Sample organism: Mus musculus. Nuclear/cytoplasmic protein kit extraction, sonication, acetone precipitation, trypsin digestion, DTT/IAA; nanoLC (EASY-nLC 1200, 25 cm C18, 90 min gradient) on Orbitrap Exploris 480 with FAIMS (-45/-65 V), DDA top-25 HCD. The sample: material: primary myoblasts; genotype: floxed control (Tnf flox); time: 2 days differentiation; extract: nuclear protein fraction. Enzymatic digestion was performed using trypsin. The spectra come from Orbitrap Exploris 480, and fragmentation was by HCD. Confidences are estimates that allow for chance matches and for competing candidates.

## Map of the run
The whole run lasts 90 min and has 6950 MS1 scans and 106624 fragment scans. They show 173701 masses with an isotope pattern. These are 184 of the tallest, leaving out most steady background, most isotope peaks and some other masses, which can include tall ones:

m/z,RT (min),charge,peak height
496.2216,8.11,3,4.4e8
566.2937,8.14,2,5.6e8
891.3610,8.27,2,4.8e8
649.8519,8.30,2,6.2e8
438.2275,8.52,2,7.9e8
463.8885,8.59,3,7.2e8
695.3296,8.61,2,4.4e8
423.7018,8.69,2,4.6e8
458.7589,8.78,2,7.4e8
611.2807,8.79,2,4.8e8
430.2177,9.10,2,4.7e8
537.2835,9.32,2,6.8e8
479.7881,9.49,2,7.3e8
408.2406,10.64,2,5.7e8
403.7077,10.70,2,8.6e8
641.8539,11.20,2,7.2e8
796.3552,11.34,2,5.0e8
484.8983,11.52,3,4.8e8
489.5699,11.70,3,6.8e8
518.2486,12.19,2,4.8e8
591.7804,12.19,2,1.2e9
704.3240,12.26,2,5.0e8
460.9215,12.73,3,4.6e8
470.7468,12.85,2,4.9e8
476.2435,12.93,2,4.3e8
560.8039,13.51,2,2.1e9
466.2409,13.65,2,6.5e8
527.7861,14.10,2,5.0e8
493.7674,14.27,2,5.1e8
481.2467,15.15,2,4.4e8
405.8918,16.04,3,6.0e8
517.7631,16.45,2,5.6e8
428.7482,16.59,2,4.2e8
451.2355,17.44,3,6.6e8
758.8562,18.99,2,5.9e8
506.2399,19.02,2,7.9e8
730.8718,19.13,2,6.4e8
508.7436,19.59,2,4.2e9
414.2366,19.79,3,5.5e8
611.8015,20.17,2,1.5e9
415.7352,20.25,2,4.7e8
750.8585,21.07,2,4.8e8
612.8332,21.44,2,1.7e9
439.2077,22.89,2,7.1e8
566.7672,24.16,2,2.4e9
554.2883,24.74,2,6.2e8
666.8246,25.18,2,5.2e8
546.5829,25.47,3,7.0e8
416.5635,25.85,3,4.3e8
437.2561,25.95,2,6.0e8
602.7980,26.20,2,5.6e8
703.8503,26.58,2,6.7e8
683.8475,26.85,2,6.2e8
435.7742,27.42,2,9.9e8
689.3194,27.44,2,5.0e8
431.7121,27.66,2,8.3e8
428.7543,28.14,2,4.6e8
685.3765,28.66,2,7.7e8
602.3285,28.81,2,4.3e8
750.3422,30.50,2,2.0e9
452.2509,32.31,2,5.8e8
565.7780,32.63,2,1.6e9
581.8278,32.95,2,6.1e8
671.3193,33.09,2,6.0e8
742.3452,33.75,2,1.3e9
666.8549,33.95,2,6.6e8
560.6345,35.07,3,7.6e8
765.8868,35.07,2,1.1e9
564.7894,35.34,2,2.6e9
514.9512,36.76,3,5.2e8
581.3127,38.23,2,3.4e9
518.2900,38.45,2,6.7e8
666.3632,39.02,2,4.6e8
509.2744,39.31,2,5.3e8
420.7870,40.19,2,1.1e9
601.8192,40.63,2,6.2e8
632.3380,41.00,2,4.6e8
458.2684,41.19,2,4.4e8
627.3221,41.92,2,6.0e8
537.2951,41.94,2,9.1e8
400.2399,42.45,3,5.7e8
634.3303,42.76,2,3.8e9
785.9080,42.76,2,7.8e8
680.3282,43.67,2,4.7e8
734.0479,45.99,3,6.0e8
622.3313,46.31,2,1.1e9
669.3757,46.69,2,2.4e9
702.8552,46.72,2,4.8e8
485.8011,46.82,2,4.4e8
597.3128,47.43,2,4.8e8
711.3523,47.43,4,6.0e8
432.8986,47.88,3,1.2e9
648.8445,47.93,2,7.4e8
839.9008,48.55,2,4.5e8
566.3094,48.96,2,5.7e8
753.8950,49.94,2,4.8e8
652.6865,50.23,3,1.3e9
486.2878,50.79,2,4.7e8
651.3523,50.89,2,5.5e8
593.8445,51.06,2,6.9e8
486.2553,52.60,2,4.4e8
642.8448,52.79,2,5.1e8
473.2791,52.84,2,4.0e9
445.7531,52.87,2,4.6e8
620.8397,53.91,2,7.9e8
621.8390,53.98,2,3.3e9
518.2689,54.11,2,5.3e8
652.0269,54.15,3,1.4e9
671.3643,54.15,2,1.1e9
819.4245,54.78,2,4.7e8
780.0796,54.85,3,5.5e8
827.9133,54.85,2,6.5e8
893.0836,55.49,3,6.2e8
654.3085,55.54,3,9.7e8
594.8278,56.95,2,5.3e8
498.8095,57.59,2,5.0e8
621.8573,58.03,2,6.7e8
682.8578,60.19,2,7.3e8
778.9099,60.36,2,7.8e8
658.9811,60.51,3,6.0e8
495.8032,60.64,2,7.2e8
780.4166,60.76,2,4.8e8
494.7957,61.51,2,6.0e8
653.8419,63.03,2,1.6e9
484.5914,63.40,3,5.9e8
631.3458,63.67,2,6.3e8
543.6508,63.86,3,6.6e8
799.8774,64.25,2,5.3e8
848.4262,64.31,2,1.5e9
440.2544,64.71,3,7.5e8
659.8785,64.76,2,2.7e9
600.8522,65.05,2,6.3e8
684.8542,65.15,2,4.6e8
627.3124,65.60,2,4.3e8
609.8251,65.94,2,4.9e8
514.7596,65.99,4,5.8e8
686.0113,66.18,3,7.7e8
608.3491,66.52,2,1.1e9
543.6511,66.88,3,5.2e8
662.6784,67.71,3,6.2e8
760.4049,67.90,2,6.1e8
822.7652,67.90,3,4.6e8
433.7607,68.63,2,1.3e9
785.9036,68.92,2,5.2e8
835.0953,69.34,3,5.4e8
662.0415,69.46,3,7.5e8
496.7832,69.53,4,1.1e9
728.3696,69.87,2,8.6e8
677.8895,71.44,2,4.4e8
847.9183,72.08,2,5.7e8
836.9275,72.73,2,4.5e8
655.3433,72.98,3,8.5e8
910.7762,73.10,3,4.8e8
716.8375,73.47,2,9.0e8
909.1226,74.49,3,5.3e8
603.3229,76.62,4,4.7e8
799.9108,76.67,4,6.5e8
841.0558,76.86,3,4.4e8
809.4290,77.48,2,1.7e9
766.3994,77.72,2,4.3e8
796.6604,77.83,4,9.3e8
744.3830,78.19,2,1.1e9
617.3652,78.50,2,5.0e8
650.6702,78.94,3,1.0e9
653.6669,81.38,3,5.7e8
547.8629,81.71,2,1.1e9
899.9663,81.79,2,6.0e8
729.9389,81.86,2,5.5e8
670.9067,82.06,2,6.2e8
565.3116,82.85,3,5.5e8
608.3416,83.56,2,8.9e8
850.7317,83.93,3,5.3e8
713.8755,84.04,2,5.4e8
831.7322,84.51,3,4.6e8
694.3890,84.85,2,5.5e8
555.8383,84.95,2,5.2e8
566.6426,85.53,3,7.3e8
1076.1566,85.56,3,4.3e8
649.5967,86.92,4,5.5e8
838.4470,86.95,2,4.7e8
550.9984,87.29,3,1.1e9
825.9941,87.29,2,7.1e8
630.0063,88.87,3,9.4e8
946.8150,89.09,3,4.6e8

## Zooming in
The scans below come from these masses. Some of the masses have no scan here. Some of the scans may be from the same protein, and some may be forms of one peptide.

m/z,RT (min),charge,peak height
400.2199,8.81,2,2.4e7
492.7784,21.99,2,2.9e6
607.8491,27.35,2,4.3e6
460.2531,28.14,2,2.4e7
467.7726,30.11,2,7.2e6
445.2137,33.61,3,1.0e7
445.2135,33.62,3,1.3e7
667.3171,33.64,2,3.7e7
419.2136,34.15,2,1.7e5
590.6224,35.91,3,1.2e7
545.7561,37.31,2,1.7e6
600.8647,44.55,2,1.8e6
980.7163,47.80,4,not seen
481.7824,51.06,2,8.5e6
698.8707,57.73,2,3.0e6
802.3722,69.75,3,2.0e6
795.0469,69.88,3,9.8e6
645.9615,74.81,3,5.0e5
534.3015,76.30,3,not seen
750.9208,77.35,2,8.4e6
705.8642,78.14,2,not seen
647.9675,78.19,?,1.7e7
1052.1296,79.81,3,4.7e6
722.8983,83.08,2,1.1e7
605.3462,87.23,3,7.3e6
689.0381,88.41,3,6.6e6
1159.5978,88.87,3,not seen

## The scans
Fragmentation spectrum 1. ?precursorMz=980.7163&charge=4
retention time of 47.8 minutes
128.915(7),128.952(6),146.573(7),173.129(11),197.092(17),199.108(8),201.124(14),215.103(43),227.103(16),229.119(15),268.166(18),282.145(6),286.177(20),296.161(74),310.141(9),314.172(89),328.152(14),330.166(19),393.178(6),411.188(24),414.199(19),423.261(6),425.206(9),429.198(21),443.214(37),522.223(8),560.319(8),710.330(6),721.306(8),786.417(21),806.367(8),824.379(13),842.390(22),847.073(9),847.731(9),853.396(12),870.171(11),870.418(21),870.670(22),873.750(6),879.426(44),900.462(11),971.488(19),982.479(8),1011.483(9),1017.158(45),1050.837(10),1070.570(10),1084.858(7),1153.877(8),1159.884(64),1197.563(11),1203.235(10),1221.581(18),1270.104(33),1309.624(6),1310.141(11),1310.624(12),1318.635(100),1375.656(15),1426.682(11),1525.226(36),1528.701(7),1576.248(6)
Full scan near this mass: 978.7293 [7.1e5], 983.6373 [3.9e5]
Shortlist:
1. (ac)-ATVEPETTPTTNPPPAEEEKTESNQEVANPEHYIK - probable
From: Eukaryotic translation initiation factor 4E (Eif4e, P63073)
Identified fragments: y23(2+) = 1318.635; b3 = 314.172; b3-18 = 296.161; y31(3+) = 1159.884; y27(3+) = 1017.158; y23(3+) = 879.426; b2 = 215.103; b4 = 443.214; y27(2+) = 1525.226; y22(2+) = 1270.104; internal PETT = 429.198; y6 = 786.417; a3 = 286.177; y8 = 971.488; internal PTTN = 414.199; internal TVE = 330.166; y21(2+) = 1221.581; b2-18 = 197.092; internal EP = 227.103; y24(2+) = 1375.656; internal VE = 229.119; internal TV = 201.124; internal PET = 328.152; b8-18 = 853.396; y11-17 = 1310.624; y7 = 900.462; internal TV-28 = 173.129; y9 = 1070.570; y28(3+) = 1050.837; b4-18 = 425.206; internal PET-18 = 310.141; y22(3+) = 847.073; internal TP = 199.108; y4 = 560.319; y3 = 423.261; y23-18(2+) = 1309.624

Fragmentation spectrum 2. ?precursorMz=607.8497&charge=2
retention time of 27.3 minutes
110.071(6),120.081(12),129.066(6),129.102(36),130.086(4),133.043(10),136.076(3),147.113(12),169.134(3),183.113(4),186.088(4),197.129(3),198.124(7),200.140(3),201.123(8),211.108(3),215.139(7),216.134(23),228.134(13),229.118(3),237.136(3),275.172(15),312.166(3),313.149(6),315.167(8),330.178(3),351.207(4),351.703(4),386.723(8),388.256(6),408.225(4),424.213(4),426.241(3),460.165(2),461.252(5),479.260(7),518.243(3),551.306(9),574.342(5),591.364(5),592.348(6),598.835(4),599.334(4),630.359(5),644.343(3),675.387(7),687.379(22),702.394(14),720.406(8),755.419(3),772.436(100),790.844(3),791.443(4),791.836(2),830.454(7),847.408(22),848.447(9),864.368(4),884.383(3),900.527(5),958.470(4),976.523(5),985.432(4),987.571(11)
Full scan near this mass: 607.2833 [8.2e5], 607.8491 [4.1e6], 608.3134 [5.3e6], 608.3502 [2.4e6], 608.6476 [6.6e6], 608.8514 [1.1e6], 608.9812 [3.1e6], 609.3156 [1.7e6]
Shortlist:
1. LNSKPPNIGFK - confident
From: Developmentally-regulated GTP-binding protein 1 (Drg1, P32233)
Identified fragments: y7 = 772.436; y1-18 = 129.102; internal SK = 216.134; b2 = 228.134; F immonium = 120.081; y1 = 147.113; y9 = 987.571; y10(2+) = 551.306; b3 = 315.167; y7(2+) = 386.723; y6 = 675.387; internal SK-18 = 198.124; b9(2+) = 461.252; y8 = 900.527; y1-17 = 130.086; precursor-17(2+) = 599.334; y3 = 351.207; precursor-18(2+) = 598.835; a2 = 200.140; internal NSK = 330.178; b2-17 = 211.108; b4-17 = 426.241; internal NSK-18 = 312.166; y7-17 = 755.419
Probably co-isolated: EIVHIQAGQC(cam)GNQIGAK/3 at m/z 608.31, with y3 = 275.172; y4 = 388.256; b4 = 479.260; b5 = 592.348; y6 = 630.359; y7 = 687.379; b6 = 720.406; b7 = 791.443; y8 = 847.408; b9 = 976.523

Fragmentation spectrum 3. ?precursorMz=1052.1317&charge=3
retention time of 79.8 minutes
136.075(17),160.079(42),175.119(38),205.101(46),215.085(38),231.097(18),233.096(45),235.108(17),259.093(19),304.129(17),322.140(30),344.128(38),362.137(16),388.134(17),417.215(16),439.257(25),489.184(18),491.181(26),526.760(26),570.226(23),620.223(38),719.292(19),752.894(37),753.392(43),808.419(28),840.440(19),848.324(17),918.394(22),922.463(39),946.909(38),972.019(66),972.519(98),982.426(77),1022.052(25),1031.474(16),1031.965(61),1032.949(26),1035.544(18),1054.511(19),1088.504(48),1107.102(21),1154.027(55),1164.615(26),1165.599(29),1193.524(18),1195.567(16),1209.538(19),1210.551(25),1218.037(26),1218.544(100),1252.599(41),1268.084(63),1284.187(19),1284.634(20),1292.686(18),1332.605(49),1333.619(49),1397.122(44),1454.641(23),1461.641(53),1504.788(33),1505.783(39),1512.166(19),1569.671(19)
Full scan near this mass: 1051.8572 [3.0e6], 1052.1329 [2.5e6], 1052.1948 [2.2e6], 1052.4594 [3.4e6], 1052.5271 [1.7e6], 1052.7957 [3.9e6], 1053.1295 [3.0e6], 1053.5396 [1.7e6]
Shortlist: no confident match

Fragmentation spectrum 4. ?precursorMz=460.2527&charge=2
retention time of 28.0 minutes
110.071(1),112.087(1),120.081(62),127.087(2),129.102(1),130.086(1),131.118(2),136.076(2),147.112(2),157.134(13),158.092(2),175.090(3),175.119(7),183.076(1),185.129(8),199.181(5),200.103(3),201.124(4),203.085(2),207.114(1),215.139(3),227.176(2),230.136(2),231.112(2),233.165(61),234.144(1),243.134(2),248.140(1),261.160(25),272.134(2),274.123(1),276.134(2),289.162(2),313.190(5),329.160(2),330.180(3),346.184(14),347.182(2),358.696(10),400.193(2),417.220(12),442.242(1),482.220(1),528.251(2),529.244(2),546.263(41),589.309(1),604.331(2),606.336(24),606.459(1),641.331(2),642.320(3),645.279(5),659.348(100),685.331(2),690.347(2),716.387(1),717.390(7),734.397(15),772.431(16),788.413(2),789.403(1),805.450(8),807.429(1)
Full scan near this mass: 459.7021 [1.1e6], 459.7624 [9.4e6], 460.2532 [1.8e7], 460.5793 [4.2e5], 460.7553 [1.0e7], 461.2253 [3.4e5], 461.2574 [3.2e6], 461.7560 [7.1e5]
Shortlist:
1. FLIEQNR - confident
From: Procollagen-lysine,2-oxoglutarate 5-dioxygenase 2 (Plod2, Q9R0B9)
Identified fragments: y5 = 659.348; F immonium = 120.081; a2 = 233.165; y4 = 546.263; b2 = 261.160; y6 = 772.431; y3 = 417.220; y1 = 175.119; internal LI-28 = 199.181; y5(2+) = 330.180; y5-17 = 642.320; internal IE-28 = 215.139; internal IE = 243.134; y3-17 = 400.193; y4-18 = 528.251; y2-17 = 272.134; internal LI = 227.176; y2 = 289.162; y1-17 = 158.092; y5-18 = 641.331; R-17 immonium = 112.087
Probably co-isolated: LAQFIGNR/2 at m/z 459.76, with b2 = 185.129; b3 = 313.190; y3 = 346.184; y5 = 606.336; y6 = 734.397

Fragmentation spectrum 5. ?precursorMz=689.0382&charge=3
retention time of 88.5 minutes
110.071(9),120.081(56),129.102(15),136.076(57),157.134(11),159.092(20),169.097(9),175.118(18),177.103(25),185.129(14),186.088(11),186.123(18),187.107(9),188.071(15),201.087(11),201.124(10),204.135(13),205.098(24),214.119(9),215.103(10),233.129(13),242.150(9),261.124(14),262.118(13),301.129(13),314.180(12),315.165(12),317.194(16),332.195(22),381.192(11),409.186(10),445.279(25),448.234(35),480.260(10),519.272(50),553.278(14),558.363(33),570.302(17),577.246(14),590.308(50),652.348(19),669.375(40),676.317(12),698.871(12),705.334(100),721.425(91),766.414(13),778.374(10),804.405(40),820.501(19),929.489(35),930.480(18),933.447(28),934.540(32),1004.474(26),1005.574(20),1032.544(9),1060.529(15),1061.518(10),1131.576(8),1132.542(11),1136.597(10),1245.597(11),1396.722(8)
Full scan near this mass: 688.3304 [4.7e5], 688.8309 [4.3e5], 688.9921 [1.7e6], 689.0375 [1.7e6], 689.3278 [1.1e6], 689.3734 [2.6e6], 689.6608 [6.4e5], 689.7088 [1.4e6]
Shortlist:
1. VGIWNVPYMANVYLIQGK - confident
From: Procollagen-lysine,2-oxoglutarate 5-dioxygenase 2 (Plod2, Q9R0B9)
Identified fragments: y6 = 721.425; Y immonium = 136.076; b6 = 669.375; b8 = 929.489; y5 = 558.363; y8 = 934.540; y4 = 445.279; y3 = 332.195; y9 = 1005.574; W immonium = 159.092; b6-17 = 652.348; y7 = 820.501; y2-18 = 186.123; b5 = 570.302; b9 = 1060.529; a2 = 129.102; b5-17 = 553.278; internal PY = 261.124; internal PYMAN = 577.246; internal PY-28 = 233.129; y2 = 204.135; internal WN = 301.129; b7 = 766.414; internal PYMANV = 676.317; y12(2+) = 698.871; y3-17 = 315.165; internal AN = 186.088; b11 = 1245.597; y10 = 1136.597; internal NV = 214.119; internal IQ = 242.150; y2-17 = 187.107; b10 = 1131.576; y12 = 1396.722

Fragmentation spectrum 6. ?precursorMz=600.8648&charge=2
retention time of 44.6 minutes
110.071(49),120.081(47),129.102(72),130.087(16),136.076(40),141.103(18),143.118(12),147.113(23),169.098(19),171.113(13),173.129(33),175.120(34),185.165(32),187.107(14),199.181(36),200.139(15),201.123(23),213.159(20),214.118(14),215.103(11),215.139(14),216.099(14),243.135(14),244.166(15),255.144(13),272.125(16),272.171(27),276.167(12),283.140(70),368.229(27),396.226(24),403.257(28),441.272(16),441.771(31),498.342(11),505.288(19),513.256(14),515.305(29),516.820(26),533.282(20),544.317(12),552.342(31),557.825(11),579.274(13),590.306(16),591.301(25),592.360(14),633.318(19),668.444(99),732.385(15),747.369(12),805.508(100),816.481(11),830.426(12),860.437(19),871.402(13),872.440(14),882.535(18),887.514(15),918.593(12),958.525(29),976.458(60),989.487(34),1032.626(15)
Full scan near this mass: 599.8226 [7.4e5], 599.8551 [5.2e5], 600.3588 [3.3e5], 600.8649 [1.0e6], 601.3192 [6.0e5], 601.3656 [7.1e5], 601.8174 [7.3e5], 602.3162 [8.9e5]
Shortlist:
1. PANLHGIILPR - confident
From: Myotubularin-related protein 10 (Mtmr10, Q7TPM9)
Identified fragments: y7 = 805.508; y6 = 668.444; b3 = 283.140; H immonium = 110.071; y1 = 175.120; y10(2+) = 552.342; y7(2+) = 403.257; y2 = 272.171; y3-17 = 368.229; y9(2+) = 516.820; b4 = 396.226; b5 = 533.282; a5 = 505.288; b2 = 169.098; a2 = 141.103; b6 = 590.306; y9 = 1032.626; precursor-17(2+) = 592.360; internal GI = 171.113; a3 = 255.144; y8 = 918.593; internal GI-28 = 143.118; b8 = 816.481; y4 = 498.342

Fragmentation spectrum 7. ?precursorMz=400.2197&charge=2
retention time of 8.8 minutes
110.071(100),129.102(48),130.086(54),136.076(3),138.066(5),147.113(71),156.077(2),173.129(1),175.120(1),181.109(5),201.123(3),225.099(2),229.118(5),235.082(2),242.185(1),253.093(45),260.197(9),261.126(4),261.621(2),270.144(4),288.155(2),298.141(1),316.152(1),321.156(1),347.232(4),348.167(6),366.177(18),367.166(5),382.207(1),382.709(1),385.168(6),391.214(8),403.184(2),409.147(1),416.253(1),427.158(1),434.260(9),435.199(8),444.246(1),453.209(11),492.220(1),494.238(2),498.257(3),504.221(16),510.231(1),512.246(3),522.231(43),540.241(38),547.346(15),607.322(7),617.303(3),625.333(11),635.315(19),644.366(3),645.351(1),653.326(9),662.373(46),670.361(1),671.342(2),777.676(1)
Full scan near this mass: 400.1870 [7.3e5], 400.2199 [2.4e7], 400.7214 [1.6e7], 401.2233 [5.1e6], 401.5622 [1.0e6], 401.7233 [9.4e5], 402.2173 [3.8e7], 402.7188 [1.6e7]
Shortlist:
1. HDISSIK - confident
From: Procollagen-lysine,2-oxoglutarate 5-dioxygenase 2 (Plod2, Q9R0B9)
Identified fragments: H immonium = 110.071; y1 = 147.113; y1-17 = 130.086; y1-18 = 129.102; y6 = 662.373; b2 = 253.093; b5-18 = 522.231; b5 = 540.241; b6-18 = 635.315; b3 = 366.177; y5 = 547.346; a6 = 625.333; b4 = 453.209; y4 = 434.260; y2 = 260.197; b6 = 653.326; b4-18 = 435.199; precursor-18(2+) = 391.214; b3-18 = 348.167; internal DI = 229.118; internal ISS-18 = 270.144; y3 = 347.232; y6-18 = 644.366; a5 = 512.246; internal IS = 201.123; b5-18(2+) = 261.621; internal DISS = 403.184; a2 = 225.099; b2-18 = 235.082; internal ISS = 288.155; y2-18 = 242.185; internal DIS = 316.152; internal DIS-18 = 298.141; y6-17 = 645.351; y4-18 = 416.253; internal IS-28 = 173.129

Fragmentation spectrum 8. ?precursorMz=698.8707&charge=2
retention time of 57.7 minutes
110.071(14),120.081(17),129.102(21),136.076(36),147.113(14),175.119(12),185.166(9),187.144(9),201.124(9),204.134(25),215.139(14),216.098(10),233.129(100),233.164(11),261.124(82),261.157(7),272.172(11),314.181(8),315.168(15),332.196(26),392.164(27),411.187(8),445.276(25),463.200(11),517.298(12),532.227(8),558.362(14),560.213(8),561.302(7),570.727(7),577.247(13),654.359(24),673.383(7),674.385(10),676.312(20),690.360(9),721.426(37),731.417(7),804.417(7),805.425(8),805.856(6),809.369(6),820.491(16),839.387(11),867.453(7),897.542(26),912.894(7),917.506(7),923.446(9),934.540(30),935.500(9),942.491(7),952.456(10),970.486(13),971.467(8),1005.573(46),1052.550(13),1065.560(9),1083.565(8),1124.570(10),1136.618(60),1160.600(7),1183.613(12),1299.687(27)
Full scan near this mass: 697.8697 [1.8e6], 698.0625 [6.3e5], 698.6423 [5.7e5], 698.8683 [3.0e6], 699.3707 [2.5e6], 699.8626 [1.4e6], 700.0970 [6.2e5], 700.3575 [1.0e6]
Against scan 5, this peptide measures about 668.37 Da lighter. Recurring here: that scan's y3, y4, y5, y6, y7, y8, y9 and y10. Moved by the same mass: scan 5's b8 to 261.124 (b2 here), b9 to 392.164 (b3 here), b10 to 463.200 (b4 here).
Shortlist:
1. PYMANVYLIQGK - confident
From: Procollagen-lysine,2-oxoglutarate 5-dioxygenase 2 (Plod2, Q9R0B9)
Identified fragments: a2 = 233.129; b2 = 261.124; y10 = 1136.618; y9 = 1005.573; y6 = 721.426; Y immonium = 136.076; y8 = 934.540; y11 = 1299.687; b3 = 392.164; y3 = 332.196; y4 = 445.276; y2 = 204.134; y1-18 = 129.102; b6 = 676.312; y7 = 820.491; y3-17 = 315.168; y1 = 147.113; y5 = 558.362; b5 = 577.247; b4 = 463.200; b7 = 839.387; b8 = 952.456; precursor-17(2+) = 690.360; b9 = 1065.560; b5-17 = 560.213; y3-18 = 314.181; y8-17 = 917.506

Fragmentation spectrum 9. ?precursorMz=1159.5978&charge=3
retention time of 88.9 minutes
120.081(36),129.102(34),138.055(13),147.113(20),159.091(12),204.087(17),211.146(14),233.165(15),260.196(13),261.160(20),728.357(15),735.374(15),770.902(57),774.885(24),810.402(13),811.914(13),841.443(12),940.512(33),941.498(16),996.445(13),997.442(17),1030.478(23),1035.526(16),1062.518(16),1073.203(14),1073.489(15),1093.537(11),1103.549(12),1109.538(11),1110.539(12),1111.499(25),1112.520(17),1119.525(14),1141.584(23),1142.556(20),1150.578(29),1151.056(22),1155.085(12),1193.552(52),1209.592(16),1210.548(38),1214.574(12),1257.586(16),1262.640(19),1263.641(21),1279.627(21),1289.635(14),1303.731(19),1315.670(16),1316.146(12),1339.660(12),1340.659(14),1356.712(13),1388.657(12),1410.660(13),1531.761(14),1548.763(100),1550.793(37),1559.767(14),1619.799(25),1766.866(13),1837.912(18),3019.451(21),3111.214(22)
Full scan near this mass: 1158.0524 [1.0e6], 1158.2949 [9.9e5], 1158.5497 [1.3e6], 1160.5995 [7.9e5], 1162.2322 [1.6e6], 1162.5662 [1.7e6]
Shortlist:
1. KSSQPEALVSLTNNAVAFAPLQTLTDEEIMMK - probable
From: Short/branched chain specific acyl-CoA dehydrogenase, mitochondrial (Acadsb, Q9DBL1)
Identified fragments: y13 = 1548.763; b15(2+) = 770.902; y10-17 = 1193.552; F immonium = 120.081; y1-18 = 129.102; b9 = 940.512; y14 = 1619.799; y13(2+) = 774.885; y1 = 147.113; y16 = 1837.912; b14(2+) = 735.374; b7 = 728.357; y13-17 = 1531.761; b16-17(2+) = 811.914; y14(2+) = 810.402; y15 = 1766.866; y8 = 996.445; b8 = 841.443

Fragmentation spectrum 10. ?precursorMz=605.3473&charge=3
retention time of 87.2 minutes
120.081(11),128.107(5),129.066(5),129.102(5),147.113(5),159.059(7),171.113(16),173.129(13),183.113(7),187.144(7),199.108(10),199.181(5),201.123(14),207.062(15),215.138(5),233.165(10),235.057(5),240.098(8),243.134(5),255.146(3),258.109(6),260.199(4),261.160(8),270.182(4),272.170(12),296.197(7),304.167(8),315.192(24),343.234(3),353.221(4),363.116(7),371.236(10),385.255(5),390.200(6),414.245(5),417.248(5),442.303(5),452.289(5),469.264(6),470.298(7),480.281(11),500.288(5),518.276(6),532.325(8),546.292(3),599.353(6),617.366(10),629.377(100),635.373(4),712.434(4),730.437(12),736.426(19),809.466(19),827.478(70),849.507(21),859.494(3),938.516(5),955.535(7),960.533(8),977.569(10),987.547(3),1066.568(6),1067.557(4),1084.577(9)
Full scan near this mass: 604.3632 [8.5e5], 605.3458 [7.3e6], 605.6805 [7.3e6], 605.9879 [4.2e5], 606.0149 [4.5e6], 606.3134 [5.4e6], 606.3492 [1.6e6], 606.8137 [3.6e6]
Shortlist:
1. VTLGVFIEQPTPFLPR - confident
From: Procollagen-lysine,2-oxoglutarate 5-dioxygenase 2 (Plod2, Q9R0B9)
Identified fragments: y5 = 629.377; y7 = 827.478; y5(2+) = 315.192; y7-18 = 809.466; internal LG = 171.113; b2 = 201.123; a2 = 173.129; y2 = 272.170; F immonium = 120.081; b6 = 617.366; internal PT = 199.108; internal FI-28 = 233.165; y9 = 1084.577; internal GVF = 304.167; internal FI = 261.160; y4 = 532.325; internal EQ-18 = 240.098; b2-18 = 183.113; y8 = 955.535; b3-18 = 296.197; internal TL-28 = 187.144; b5 = 470.298; internal EQ = 258.109; y8-18(2+) = 469.264; internal FIE = 390.200; y9-18 = 1066.568; internal LGVF = 417.248; y8-17 = 938.516; y3 = 385.255; y7(2+) = 414.245; internal TL = 215.138; a5 = 442.303; b5-18 = 452.289; internal IE = 243.134; b7-18 = 712.434; b4-18 = 353.221; internal LGV = 270.182; y2-17 = 255.146; b8 = 859.494; b9 = 987.547

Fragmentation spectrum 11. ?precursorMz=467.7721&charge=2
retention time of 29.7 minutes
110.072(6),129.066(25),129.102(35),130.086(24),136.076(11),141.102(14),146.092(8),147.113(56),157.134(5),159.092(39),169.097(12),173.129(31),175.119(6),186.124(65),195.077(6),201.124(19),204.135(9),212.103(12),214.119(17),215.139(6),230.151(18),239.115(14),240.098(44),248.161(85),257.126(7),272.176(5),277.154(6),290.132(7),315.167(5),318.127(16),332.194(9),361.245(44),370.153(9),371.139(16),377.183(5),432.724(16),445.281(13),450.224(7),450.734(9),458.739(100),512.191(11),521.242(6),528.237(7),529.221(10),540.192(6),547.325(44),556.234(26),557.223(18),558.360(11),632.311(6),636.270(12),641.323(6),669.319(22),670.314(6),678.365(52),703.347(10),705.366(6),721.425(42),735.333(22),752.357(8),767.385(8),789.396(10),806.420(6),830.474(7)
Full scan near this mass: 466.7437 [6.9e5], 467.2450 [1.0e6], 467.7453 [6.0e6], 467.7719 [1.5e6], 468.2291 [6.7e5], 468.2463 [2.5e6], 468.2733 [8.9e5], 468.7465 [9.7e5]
Compared with scan 8, this peptide measures about 462.20 Da lighter. Recurring here: scan 8's y1, y2, y3, y4, y5 and y6. Shifted by that mass: that scan's b6 to 214.119 (b2 here), b7 to 377.183 (b3 here).
Shortlist:
1. NVYLIQGK - confident
From: Procollagen-lysine,2-oxoglutarate 5-dioxygenase 2 (Plod2, Q9R0B9)
Identified fragments: a2 = 186.124; y1 = 147.113; y6 = 721.425; y1-18 = 129.102; y1-17 = 130.086; b2 = 214.119; y4 = 445.281; Y immonium = 136.076; y5 = 558.360; y3 = 332.194; y2 = 204.135; y3-17 = 315.167; b3 = 377.183

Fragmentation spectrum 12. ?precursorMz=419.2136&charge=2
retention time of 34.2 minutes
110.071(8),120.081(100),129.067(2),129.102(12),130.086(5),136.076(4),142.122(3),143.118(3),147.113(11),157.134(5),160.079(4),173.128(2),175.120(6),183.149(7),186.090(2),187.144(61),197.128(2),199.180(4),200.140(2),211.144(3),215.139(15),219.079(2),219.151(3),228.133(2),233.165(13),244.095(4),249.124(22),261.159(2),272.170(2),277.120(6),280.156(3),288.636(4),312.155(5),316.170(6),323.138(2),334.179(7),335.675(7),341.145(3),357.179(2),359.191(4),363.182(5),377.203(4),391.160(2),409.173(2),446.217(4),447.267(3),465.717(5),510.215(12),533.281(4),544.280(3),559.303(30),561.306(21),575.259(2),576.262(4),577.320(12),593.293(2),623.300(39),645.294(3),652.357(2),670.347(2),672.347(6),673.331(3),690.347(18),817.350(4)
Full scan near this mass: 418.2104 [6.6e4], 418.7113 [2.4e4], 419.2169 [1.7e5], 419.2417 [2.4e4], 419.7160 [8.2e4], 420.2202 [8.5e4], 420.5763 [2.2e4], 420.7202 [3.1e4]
Shortlist:
1. FENGKSR - probable
From: Procollagen-lysine,2-oxoglutarate 5-dioxygenase 2 (Plod2, Q9R0B9)
Identified fragments: F immonium = 120.081; a2 = 249.124; y5 = 561.306; y6 = 690.347; y1 = 175.120; b2 = 277.120; y6-18 = 672.347; y4 = 447.267; y5-17 = 544.280; y6-17 = 673.331; b6-18 = 645.294; b3 = 391.160

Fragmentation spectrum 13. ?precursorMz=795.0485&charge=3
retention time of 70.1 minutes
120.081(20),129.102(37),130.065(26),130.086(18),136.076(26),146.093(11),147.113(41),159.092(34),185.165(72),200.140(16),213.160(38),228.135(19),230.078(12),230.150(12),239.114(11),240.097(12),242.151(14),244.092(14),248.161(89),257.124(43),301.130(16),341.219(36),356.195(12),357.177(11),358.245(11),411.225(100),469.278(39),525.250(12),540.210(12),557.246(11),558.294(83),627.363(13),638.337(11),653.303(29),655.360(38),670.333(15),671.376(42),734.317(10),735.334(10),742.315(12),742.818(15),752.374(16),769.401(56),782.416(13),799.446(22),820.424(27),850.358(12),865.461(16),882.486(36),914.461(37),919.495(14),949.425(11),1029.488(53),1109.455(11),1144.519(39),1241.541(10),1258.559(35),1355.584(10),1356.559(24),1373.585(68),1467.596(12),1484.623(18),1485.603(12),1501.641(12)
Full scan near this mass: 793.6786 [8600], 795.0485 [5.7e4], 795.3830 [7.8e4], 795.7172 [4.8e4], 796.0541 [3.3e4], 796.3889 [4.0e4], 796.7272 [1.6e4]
Shortlist:
1. LVQQWNLQDNDDDQLFYTK - confident
From: Procollagen-lysine,2-oxoglutarate 5-dioxygenase 2 (Plod2, Q9R0B9)
Identified fragments: y3 = 411.225; y2 = 248.161; y4 = 558.294; a2 = 185.165; y11 = 1373.585; b6 = 769.401; y8 = 1029.488; internal QQ = 257.124; y5 = 671.376; y1 = 147.113; y9 = 1144.519; b4 = 469.278; b2 = 213.160; b5 = 655.360; y1-18 = 129.102; y7 = 914.461; b3 = 341.219; b7 = 882.486; y10 = 1258.559; W immonium = 159.092; Y immonium = 136.076; y11-17 = 1356.559; F immonium = 120.081; internal VQ = 228.135; y12-17 = 1484.623; y1-17 = 130.086; internal VQ-28 = 200.140; b7-17 = 865.461; internal WN = 301.130; b6-17 = 752.374; y12-17(2+) = 742.818; internal LQ = 242.151; internal QD = 244.092; y6-17 = 782.416; a5 = 627.363; internal VQQ = 356.195; internal DN = 230.078; y12 = 1501.641; y2-18 = 230.150; y12-18(2+) = 742.315; internal LQD = 357.177; b5-17 = 638.337; y15-17(2+) = 949.425; internal QQWN = 557.246; y10-17 = 1241.541; y11-18 = 1355.584

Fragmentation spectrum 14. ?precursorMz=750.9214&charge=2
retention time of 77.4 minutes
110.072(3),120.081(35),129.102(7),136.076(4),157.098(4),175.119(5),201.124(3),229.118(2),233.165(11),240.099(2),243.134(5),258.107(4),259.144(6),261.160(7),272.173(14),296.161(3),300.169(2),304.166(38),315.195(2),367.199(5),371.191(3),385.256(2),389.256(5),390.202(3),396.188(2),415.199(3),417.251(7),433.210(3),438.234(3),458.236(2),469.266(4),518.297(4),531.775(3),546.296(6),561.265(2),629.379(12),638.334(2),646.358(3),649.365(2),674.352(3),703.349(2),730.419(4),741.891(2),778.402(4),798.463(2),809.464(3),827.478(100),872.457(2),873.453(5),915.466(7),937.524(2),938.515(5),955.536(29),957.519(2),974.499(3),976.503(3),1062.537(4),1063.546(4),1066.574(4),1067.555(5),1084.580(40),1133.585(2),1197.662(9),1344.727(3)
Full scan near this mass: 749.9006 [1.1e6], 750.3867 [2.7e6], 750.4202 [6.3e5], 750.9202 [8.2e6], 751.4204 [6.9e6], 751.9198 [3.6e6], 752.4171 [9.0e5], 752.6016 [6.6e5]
Relative to scan 10, this peptide measures about 313.19 Da lighter. Shared peaks include that scan's y2, y3, y5, y7, y8 and y9. Shifted by that mass: scan 10's b6 to 304.166 (b3 here), b8 to 546.296 (b5 here), b9 to 674.352 (b6 here).
Shortlist:
1. GVFIEQPTPFLPR - probable
From: Procollagen-lysine,2-oxoglutarate 5-dioxygenase 2 (Plod2, Q9R0B9)
Identified fragments: y7 = 827.478; y9 = 1084.580; b3 = 304.166; F immonium = 120.081; y8 = 955.536; y2 = 272.173; y5 = 629.379; internal FI-28 = 233.165; y10 = 1197.662; b4 = 417.251; a2 = 129.102; internal FI = 261.160; b5 = 546.296; y8-17 = 938.515; y9-17 = 1067.555; internal IE = 243.134; a4 = 389.256; y1 = 175.119; a5 = 518.297; y8-18(2+) = 469.266; b2 = 157.098; y6 = 730.419; internal EQ = 258.107; y9-18 = 1066.574; y7-18 = 809.464; internal FIE = 390.202; b6 = 674.352; internal IEQ = 371.191; internal PTP = 296.161; y11 = 1344.727; a6 = 646.358; internal EQ-18 = 240.099; y8-18 = 937.524; y3 = 385.256; b8 = 872.457

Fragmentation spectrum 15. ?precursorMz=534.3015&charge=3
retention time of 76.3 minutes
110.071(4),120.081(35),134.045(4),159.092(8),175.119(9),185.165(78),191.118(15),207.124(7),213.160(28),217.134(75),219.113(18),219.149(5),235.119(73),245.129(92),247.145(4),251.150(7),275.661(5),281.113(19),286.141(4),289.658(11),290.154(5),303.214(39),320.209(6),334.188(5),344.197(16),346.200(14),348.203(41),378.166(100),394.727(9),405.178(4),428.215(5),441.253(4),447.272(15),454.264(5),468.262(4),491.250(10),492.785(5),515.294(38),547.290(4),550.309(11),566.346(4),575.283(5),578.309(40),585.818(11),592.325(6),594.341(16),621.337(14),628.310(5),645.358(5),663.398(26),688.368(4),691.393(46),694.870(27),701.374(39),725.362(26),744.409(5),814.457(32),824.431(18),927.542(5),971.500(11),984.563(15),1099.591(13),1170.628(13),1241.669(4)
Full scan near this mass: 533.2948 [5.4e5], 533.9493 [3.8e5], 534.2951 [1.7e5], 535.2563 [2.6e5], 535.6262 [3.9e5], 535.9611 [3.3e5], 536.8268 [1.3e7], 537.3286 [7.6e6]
Shortlist:
1. IVFAADGLLWPDKR - confident
From: Procollagen-lysine,2-oxoglutarate 5-dioxygenase 2 (Plod2, Q9R0B9)
Identified fragments: a2 = 185.165; y5 = 701.374; y2 = 303.214; y4 = 515.294; F immonium = 120.081; y6 = 814.457; b2 = 213.160; y12(2+) = 694.870; y8 = 984.563; y11(2+) = 621.337; y9 = 1099.591; y10 = 1170.628; y10(2+) = 585.818; y1 = 175.119; W immonium = 159.092; y8(2+) = 492.785; y7 = 927.542; y13(2+) = 744.409; y11 = 1241.669; internal FAAD = 405.178; internal DGL = 286.141

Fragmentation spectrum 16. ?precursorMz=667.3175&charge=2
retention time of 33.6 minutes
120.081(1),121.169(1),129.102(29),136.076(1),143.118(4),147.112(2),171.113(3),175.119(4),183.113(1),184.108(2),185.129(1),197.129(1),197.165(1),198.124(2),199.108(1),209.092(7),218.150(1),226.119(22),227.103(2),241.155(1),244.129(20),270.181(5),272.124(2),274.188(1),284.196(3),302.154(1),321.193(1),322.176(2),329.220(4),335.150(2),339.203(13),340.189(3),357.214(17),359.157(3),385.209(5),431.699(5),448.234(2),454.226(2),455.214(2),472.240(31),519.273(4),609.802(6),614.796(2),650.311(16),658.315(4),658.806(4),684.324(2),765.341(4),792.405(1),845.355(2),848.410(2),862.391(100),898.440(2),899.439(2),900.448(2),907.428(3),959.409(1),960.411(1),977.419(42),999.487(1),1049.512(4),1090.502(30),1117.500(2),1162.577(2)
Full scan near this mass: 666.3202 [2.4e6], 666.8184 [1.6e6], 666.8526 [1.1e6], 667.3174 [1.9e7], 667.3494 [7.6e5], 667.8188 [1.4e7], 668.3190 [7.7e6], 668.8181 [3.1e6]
Shortlist:
1. DKLDPDMALC(cam)R - confident
From: Procollagen-lysine,2-oxoglutarate 5-dioxygenase 2 (Plod2, Q9R0B9)
Identified fragments: y7 = 862.391; y8 = 977.419; b4 = 472.240; y9 = 1090.502; b2-18 = 226.119; b2 = 244.129; b3 = 357.214; y5 = 650.311; b3-18 = 339.203; y10(2+) = 609.802; y7(2+) = 431.699; y6 = 765.341; y1 = 175.119; precursor-17(2+) = 658.806; precursor-18(2+) = 658.315; a3 = 329.220; y4 = 519.273; b3-17 = 340.189; b4-17 = 455.214; y3 = 448.234; b4-18 = 454.226; b2-17 = 227.103; b6 = 684.324; y2 = 335.150; internal AL = 185.129; b9 = 999.487; y8-18 = 959.409

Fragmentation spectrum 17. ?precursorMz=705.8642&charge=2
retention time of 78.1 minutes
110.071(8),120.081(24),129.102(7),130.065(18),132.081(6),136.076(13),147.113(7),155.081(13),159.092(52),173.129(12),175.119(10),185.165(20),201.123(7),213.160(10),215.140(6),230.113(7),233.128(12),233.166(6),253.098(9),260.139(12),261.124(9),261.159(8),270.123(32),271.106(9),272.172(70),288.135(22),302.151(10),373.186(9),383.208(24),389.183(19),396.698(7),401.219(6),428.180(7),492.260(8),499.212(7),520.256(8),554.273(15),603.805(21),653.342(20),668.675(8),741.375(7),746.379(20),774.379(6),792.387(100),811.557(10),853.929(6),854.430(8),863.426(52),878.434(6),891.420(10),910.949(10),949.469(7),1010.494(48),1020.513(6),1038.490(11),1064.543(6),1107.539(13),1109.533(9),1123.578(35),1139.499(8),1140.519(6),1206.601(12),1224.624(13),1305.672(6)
Shortlist:
1. QVSTVVC(cam)VHEPR - possible
From: N-acetylglucosamine-1-phosphodiester alpha-N-acetylglucosaminidase (Nagpa, Q8BJ48), if the peptide is right
Identified fragments: y2 = 272.172; b9 = 1010.494; y3-18 = 383.208; y1 = 175.119; y4-18 = 520.256; H immonium = 110.071; y7-18 = 878.434; b7 = 774.379; y3 = 401.219

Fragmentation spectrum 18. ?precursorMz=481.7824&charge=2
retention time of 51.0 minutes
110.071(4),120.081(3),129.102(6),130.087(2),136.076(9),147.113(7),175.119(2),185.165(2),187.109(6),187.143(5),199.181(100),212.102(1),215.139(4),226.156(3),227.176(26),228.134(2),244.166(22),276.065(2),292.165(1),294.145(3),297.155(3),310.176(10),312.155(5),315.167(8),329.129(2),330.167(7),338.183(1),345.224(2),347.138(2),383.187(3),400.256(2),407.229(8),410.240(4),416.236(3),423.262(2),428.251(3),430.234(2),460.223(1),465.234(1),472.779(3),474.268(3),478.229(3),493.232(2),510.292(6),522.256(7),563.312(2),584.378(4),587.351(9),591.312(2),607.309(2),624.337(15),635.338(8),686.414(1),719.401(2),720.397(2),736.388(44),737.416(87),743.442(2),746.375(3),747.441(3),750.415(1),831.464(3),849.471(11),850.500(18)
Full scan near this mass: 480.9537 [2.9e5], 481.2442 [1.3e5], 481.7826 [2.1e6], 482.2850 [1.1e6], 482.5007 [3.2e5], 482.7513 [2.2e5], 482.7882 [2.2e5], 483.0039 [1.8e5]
Shortlist:
1. LLTLDYPK - confident
From: Procollagen-lysine,2-oxoglutarate 5-dioxygenase 2 (Plod2, Q9R0B9)
Identified fragments: a2 = 199.181; y6 = 736.388; b2 = 227.176; y2 = 244.166; y7 = 849.471; Y immonium = 136.076; y5 = 635.338; y3 = 407.229; y4 = 522.256; y1 = 147.113; internal TLD = 330.167; y1-18 = 129.102; internal TLD-18 = 312.155; internal LT-28 = 187.143; internal LT = 215.139; y7-18 = 831.464; precursor-18(2+) = 472.779; y2-18 = 226.156; y7-18(2+) = 416.236; y1-17 = 130.087; internal TLDY = 493.232; b6 = 719.401

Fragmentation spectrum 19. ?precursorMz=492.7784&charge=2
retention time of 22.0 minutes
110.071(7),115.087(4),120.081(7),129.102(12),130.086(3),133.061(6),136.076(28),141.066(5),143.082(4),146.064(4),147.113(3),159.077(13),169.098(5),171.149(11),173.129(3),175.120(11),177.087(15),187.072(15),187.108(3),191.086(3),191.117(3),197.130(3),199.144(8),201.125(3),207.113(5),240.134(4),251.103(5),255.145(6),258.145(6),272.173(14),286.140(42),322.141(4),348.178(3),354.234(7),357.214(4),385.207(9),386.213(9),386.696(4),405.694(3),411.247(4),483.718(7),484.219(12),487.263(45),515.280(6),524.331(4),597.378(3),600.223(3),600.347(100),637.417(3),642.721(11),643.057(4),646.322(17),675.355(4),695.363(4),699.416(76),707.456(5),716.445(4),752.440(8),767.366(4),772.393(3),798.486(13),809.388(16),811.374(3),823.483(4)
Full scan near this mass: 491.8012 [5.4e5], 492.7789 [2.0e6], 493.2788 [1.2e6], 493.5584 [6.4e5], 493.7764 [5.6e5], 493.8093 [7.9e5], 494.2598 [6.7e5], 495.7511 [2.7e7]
Shortlist:
1. ADVVLTNPR - confident
From: Procollagen-lysine,2-oxoglutarate 5-dioxygenase 2 (Plod2, Q9R0B9)
Identified fragments: y5 = 600.347; y6 = 699.416; y4 = 487.263; b3 = 286.140; b2 = 187.072; y2 = 272.173; y7 = 798.486; a2 = 159.077; y1 = 175.120; internal VV-28 = 171.149; y3 = 386.213; b4 = 385.207; internal VV = 199.144; y2-17 = 255.145; a3 = 258.145; a4 = 357.214

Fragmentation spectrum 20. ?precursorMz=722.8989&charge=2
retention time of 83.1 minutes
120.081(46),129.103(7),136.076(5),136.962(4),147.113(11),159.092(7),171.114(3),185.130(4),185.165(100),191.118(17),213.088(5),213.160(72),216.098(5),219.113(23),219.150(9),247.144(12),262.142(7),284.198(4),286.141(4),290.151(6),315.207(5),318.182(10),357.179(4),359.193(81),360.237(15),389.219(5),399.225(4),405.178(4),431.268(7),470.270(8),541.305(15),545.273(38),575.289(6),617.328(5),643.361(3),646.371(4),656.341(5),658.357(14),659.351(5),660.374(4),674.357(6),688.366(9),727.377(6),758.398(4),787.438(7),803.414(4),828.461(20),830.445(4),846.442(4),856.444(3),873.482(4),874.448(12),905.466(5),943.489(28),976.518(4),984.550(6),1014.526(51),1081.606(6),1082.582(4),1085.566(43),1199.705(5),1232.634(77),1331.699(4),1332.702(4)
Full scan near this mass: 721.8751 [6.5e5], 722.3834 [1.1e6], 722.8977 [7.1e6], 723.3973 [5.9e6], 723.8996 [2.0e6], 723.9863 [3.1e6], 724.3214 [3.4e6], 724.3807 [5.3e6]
Against scan 15, this peptide measures about 156.10 Da lighter. The peaks in common include that scan's b2. Moved by the same mass: that scan's y2 to 147.113 (y1 here), y4 to 359.193 (y3 here), y5 to 545.273 (y4 here), y6 to 658.357 (y5 here), y8 to 828.461 (y7 here).
Shortlist:
1. IVFAADGLLWPDK - confident
From: Procollagen-lysine,2-oxoglutarate 5-dioxygenase 2 (Plod2, Q9R0B9)
Identified fragments: a2 = 185.165; y3 = 359.193; y11 = 1232.634; b2 = 213.160; y9 = 1014.526; F immonium = 120.081; y10 = 1085.566; y4 = 545.273; y8 = 943.489; internal FA = 219.113; y7 = 828.461; internal FA-28 = 191.118; y5 = 658.357; internal VF = 247.144; y1 = 147.113; internal VFA = 318.182; internal VF-28 = 219.150; b8 = 787.438; W immonium = 159.092; y2 = 262.142; b4 = 431.268; y1-18 = 129.103; b7 = 674.357; internal FAA = 290.151; internal VFAA = 389.219; b6 = 617.328; b7-18 = 656.341; internal PD = 213.088; y12 iso1 = 1332.702; internal GLL = 284.198; y12 = 1331.699; internal FAAD = 405.178; internal ADGL = 357.179; internal DGL = 286.141; internal DGLL = 399.225; internal GL = 171.114

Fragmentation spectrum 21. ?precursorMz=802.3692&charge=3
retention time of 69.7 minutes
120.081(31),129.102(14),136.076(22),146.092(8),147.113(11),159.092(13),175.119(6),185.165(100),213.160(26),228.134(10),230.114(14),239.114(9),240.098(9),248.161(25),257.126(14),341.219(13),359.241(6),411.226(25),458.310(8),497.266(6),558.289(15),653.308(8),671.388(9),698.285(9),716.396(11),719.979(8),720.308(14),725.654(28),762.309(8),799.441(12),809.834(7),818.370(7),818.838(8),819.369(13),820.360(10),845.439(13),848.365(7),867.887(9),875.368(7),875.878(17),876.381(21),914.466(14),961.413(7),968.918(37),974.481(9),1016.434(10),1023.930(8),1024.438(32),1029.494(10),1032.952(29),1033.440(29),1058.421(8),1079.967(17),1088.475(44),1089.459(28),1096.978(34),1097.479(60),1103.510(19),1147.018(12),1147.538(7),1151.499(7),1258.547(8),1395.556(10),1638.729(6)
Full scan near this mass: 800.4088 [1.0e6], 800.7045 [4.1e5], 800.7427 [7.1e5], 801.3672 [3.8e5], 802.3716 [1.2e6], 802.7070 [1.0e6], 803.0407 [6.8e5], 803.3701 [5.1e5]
Relative to scan 13, this peptide measures about 21.96 Da heavier. The peaks in common include that scan's y1, y2, y3, y4, y5, y7, y8 and y10. Moved by the same mass: that scan's y11 to 1395.556.
Shortlist:
1. LVQQWNLQDNDDDQLFYTK with a sodium ion in place of a proton (+21.982 Da) (unlocalised) - probable
From: Procollagen-lysine,2-oxoglutarate 5-dioxygenase 2 (Plod2, Q9R0B9)
Identified fragments: a2 = 185.165; y17(2+) iso1 = 1097.479; y17-17(2+) = 1088.475; y15(2+) = 968.918; y17(2+) = 1096.978; y16-17(2+) = 1024.438; F immonium = 120.081; y16(2+) = 1032.952; b2 = 213.160; y3 = 411.226; y2 = 248.161; Y immonium = 136.076; y14(2+) iso1 = 876.381; y14(2+) = 875.878; y4 = 558.289; internal QQ = 257.126; y1-18 = 129.102; y7 = 914.466; W immonium = 159.092; b3 = 341.219; y6 = 799.441; y1 = 147.113; y8 = 1029.494; internal VQ = 228.134; y11 = 1395.556; y5 = 671.388; y11(2+) = 698.285; y16-18(2+) = 1023.930; y10 = 1258.547; y12(2+) = 762.309; b9 = 1147.538

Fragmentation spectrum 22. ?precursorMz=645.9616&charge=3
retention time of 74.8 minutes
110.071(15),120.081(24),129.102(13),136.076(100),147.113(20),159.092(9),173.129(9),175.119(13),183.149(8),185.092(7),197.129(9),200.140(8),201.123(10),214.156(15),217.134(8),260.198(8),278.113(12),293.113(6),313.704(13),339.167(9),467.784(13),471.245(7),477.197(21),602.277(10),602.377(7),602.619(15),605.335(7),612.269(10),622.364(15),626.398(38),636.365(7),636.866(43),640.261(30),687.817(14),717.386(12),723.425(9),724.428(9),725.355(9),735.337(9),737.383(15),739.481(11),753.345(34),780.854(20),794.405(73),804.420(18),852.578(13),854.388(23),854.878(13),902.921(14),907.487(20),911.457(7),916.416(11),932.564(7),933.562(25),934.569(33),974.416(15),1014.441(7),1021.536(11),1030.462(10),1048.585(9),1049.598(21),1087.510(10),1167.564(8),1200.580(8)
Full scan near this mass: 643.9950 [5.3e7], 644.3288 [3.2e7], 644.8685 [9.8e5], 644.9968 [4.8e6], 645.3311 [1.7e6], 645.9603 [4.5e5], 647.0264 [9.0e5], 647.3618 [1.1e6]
Shortlist:
1. MPFWC(cam)WSHSN(deam)GSALVR - probable
From: Myotubularin-related protein 10 (Mtmr10, Q7TPM9)
Identified fragments: F immonium = 120.081; y14(2+) = 854.388; y13(2+) = 780.854; y8 = 804.420; H immonium = 110.071; y15(2+) = 902.921; y12(2+) = 687.817; y1 = 175.119; y7 = 717.386; y15(3+) = 602.277; W immonium = 159.092; y9(2+) = 471.245

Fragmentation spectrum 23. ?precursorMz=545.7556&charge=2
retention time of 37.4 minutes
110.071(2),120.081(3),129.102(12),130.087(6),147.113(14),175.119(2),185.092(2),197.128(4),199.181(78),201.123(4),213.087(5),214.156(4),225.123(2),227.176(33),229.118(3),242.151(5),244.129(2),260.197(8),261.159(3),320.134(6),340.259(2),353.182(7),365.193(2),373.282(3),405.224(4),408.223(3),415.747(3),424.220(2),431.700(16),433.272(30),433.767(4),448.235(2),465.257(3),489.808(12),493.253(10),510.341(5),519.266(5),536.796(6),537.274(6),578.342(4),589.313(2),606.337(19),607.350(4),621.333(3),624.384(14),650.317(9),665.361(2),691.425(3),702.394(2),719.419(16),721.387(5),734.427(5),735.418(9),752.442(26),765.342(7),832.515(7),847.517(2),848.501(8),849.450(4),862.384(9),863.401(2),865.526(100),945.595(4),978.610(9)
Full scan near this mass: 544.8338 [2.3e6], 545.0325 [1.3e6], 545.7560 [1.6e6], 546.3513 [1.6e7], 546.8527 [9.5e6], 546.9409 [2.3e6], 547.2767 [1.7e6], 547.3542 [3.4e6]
Against scan 16, this peptide measures about 243.12 Da lighter. Shared peaks include scan 16's y1, y3, y4, y5, y6, y7 and y7(2+). Shifted by that mass: scan 16's b4 to 229.118 (b2 here).
Shortlist:
1. LDPDMALC(cam)R - probable
From: Procollagen-lysine,2-oxoglutarate 5-dioxygenase 2 (Plod2, Q9R0B9)
Identified fragments: y7(2+) = 431.700; y7 = 862.384; y5 = 650.317; y6 = 765.342; y4 = 519.266; a2 = 201.123; b2 = 229.118; y3 = 448.235; y1 = 175.119
Probably co-isolated: LILQNHILK/2 at m/z 546.35, with y1 = 147.113; b2 = 227.176; y2 = 260.197; b3 = 340.259; y3 = 373.282; y4 = 510.341; y5 = 624.384; b6 = 719.419; y6 = 752.442; y7 = 865.526; b8 = 945.595; y8 = 978.610

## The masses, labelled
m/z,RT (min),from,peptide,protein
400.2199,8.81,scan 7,HDISSIK,Plod2
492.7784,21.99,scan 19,ADVVLTNPR,Plod2
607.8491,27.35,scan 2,LNSKPPNIGFK,Drg1
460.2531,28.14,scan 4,FLIEQNR,Plod2
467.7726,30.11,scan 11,NVYLIQGK,Plod2
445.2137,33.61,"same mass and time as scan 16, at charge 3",DKLDPDMALC(cam)R,Plod2
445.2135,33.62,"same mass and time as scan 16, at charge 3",DKLDPDMALC(cam)R,Plod2
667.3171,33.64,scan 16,DKLDPDMALC(cam)R,Plod2
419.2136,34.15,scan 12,FENGKSR,Plod2
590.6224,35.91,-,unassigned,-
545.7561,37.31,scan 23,LDPDMALC(cam)R,Plod2
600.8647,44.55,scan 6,PANLHGIILPR,Mtmr10
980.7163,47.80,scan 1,(ac)-ATVEPETTPTTNPPPAEEEKTESNQEVANPEHYIK,Eif4e
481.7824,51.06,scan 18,LLTLDYPK,Plod2
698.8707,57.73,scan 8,PYMANVYLIQGK,Plod2
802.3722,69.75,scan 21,LVQQWNLQDNDDDQLFYTK + a sodium ion in place of a proton (+21.982 Da) (site open),Plod2
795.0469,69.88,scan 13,LVQQWNLQDNDDDQLFYTK,Plod2
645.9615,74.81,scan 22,MPFWC(cam)WSHSN(deam)GSALVR,Mtmr10
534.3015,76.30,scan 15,IVFAADGLLWPDKR,Plod2
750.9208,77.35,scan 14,GVFIEQPTPFLPR,Plod2
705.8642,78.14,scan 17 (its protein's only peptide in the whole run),QVSTVVC(cam)VHEPR (only a guess),"Nagpa, if the peptide is right (rests on one peptide)"
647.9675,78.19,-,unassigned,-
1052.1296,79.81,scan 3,unassigned,-
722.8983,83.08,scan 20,IVFAADGLLWPDK,Plod2
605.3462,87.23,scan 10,VTLGVFIEQPTPFLPR,Plod2
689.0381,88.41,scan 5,VGIWNVPYMANVYLIQGK,Plod2
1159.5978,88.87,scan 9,KSSQPEALVSLTNNAVAFAPLQTLTDEEIMMK,Acadsb

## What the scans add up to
- Scans 4, 5, 7, 8, 10, 11, 12, 13, 14, 15, 16, 18, 19, 20, 21 and 23: 15 peptides of Procollagen-lysine,2-oxoglutarate 5-dioxygenase 2 (Plod2, Q9R0B9). These scans cover residues 136-149, 179-197, 233-239, 298-313, 318-325, 352-358, 393-401, 405-411, 453-470 and 485-495 of its 737 residues.
- Scans 6 and 22: 2 peptides of Myotubularin-related protein 10 (Mtmr10, Q7TPM9). These scans cover residues 277-292 and 634-644 of its 771 residues.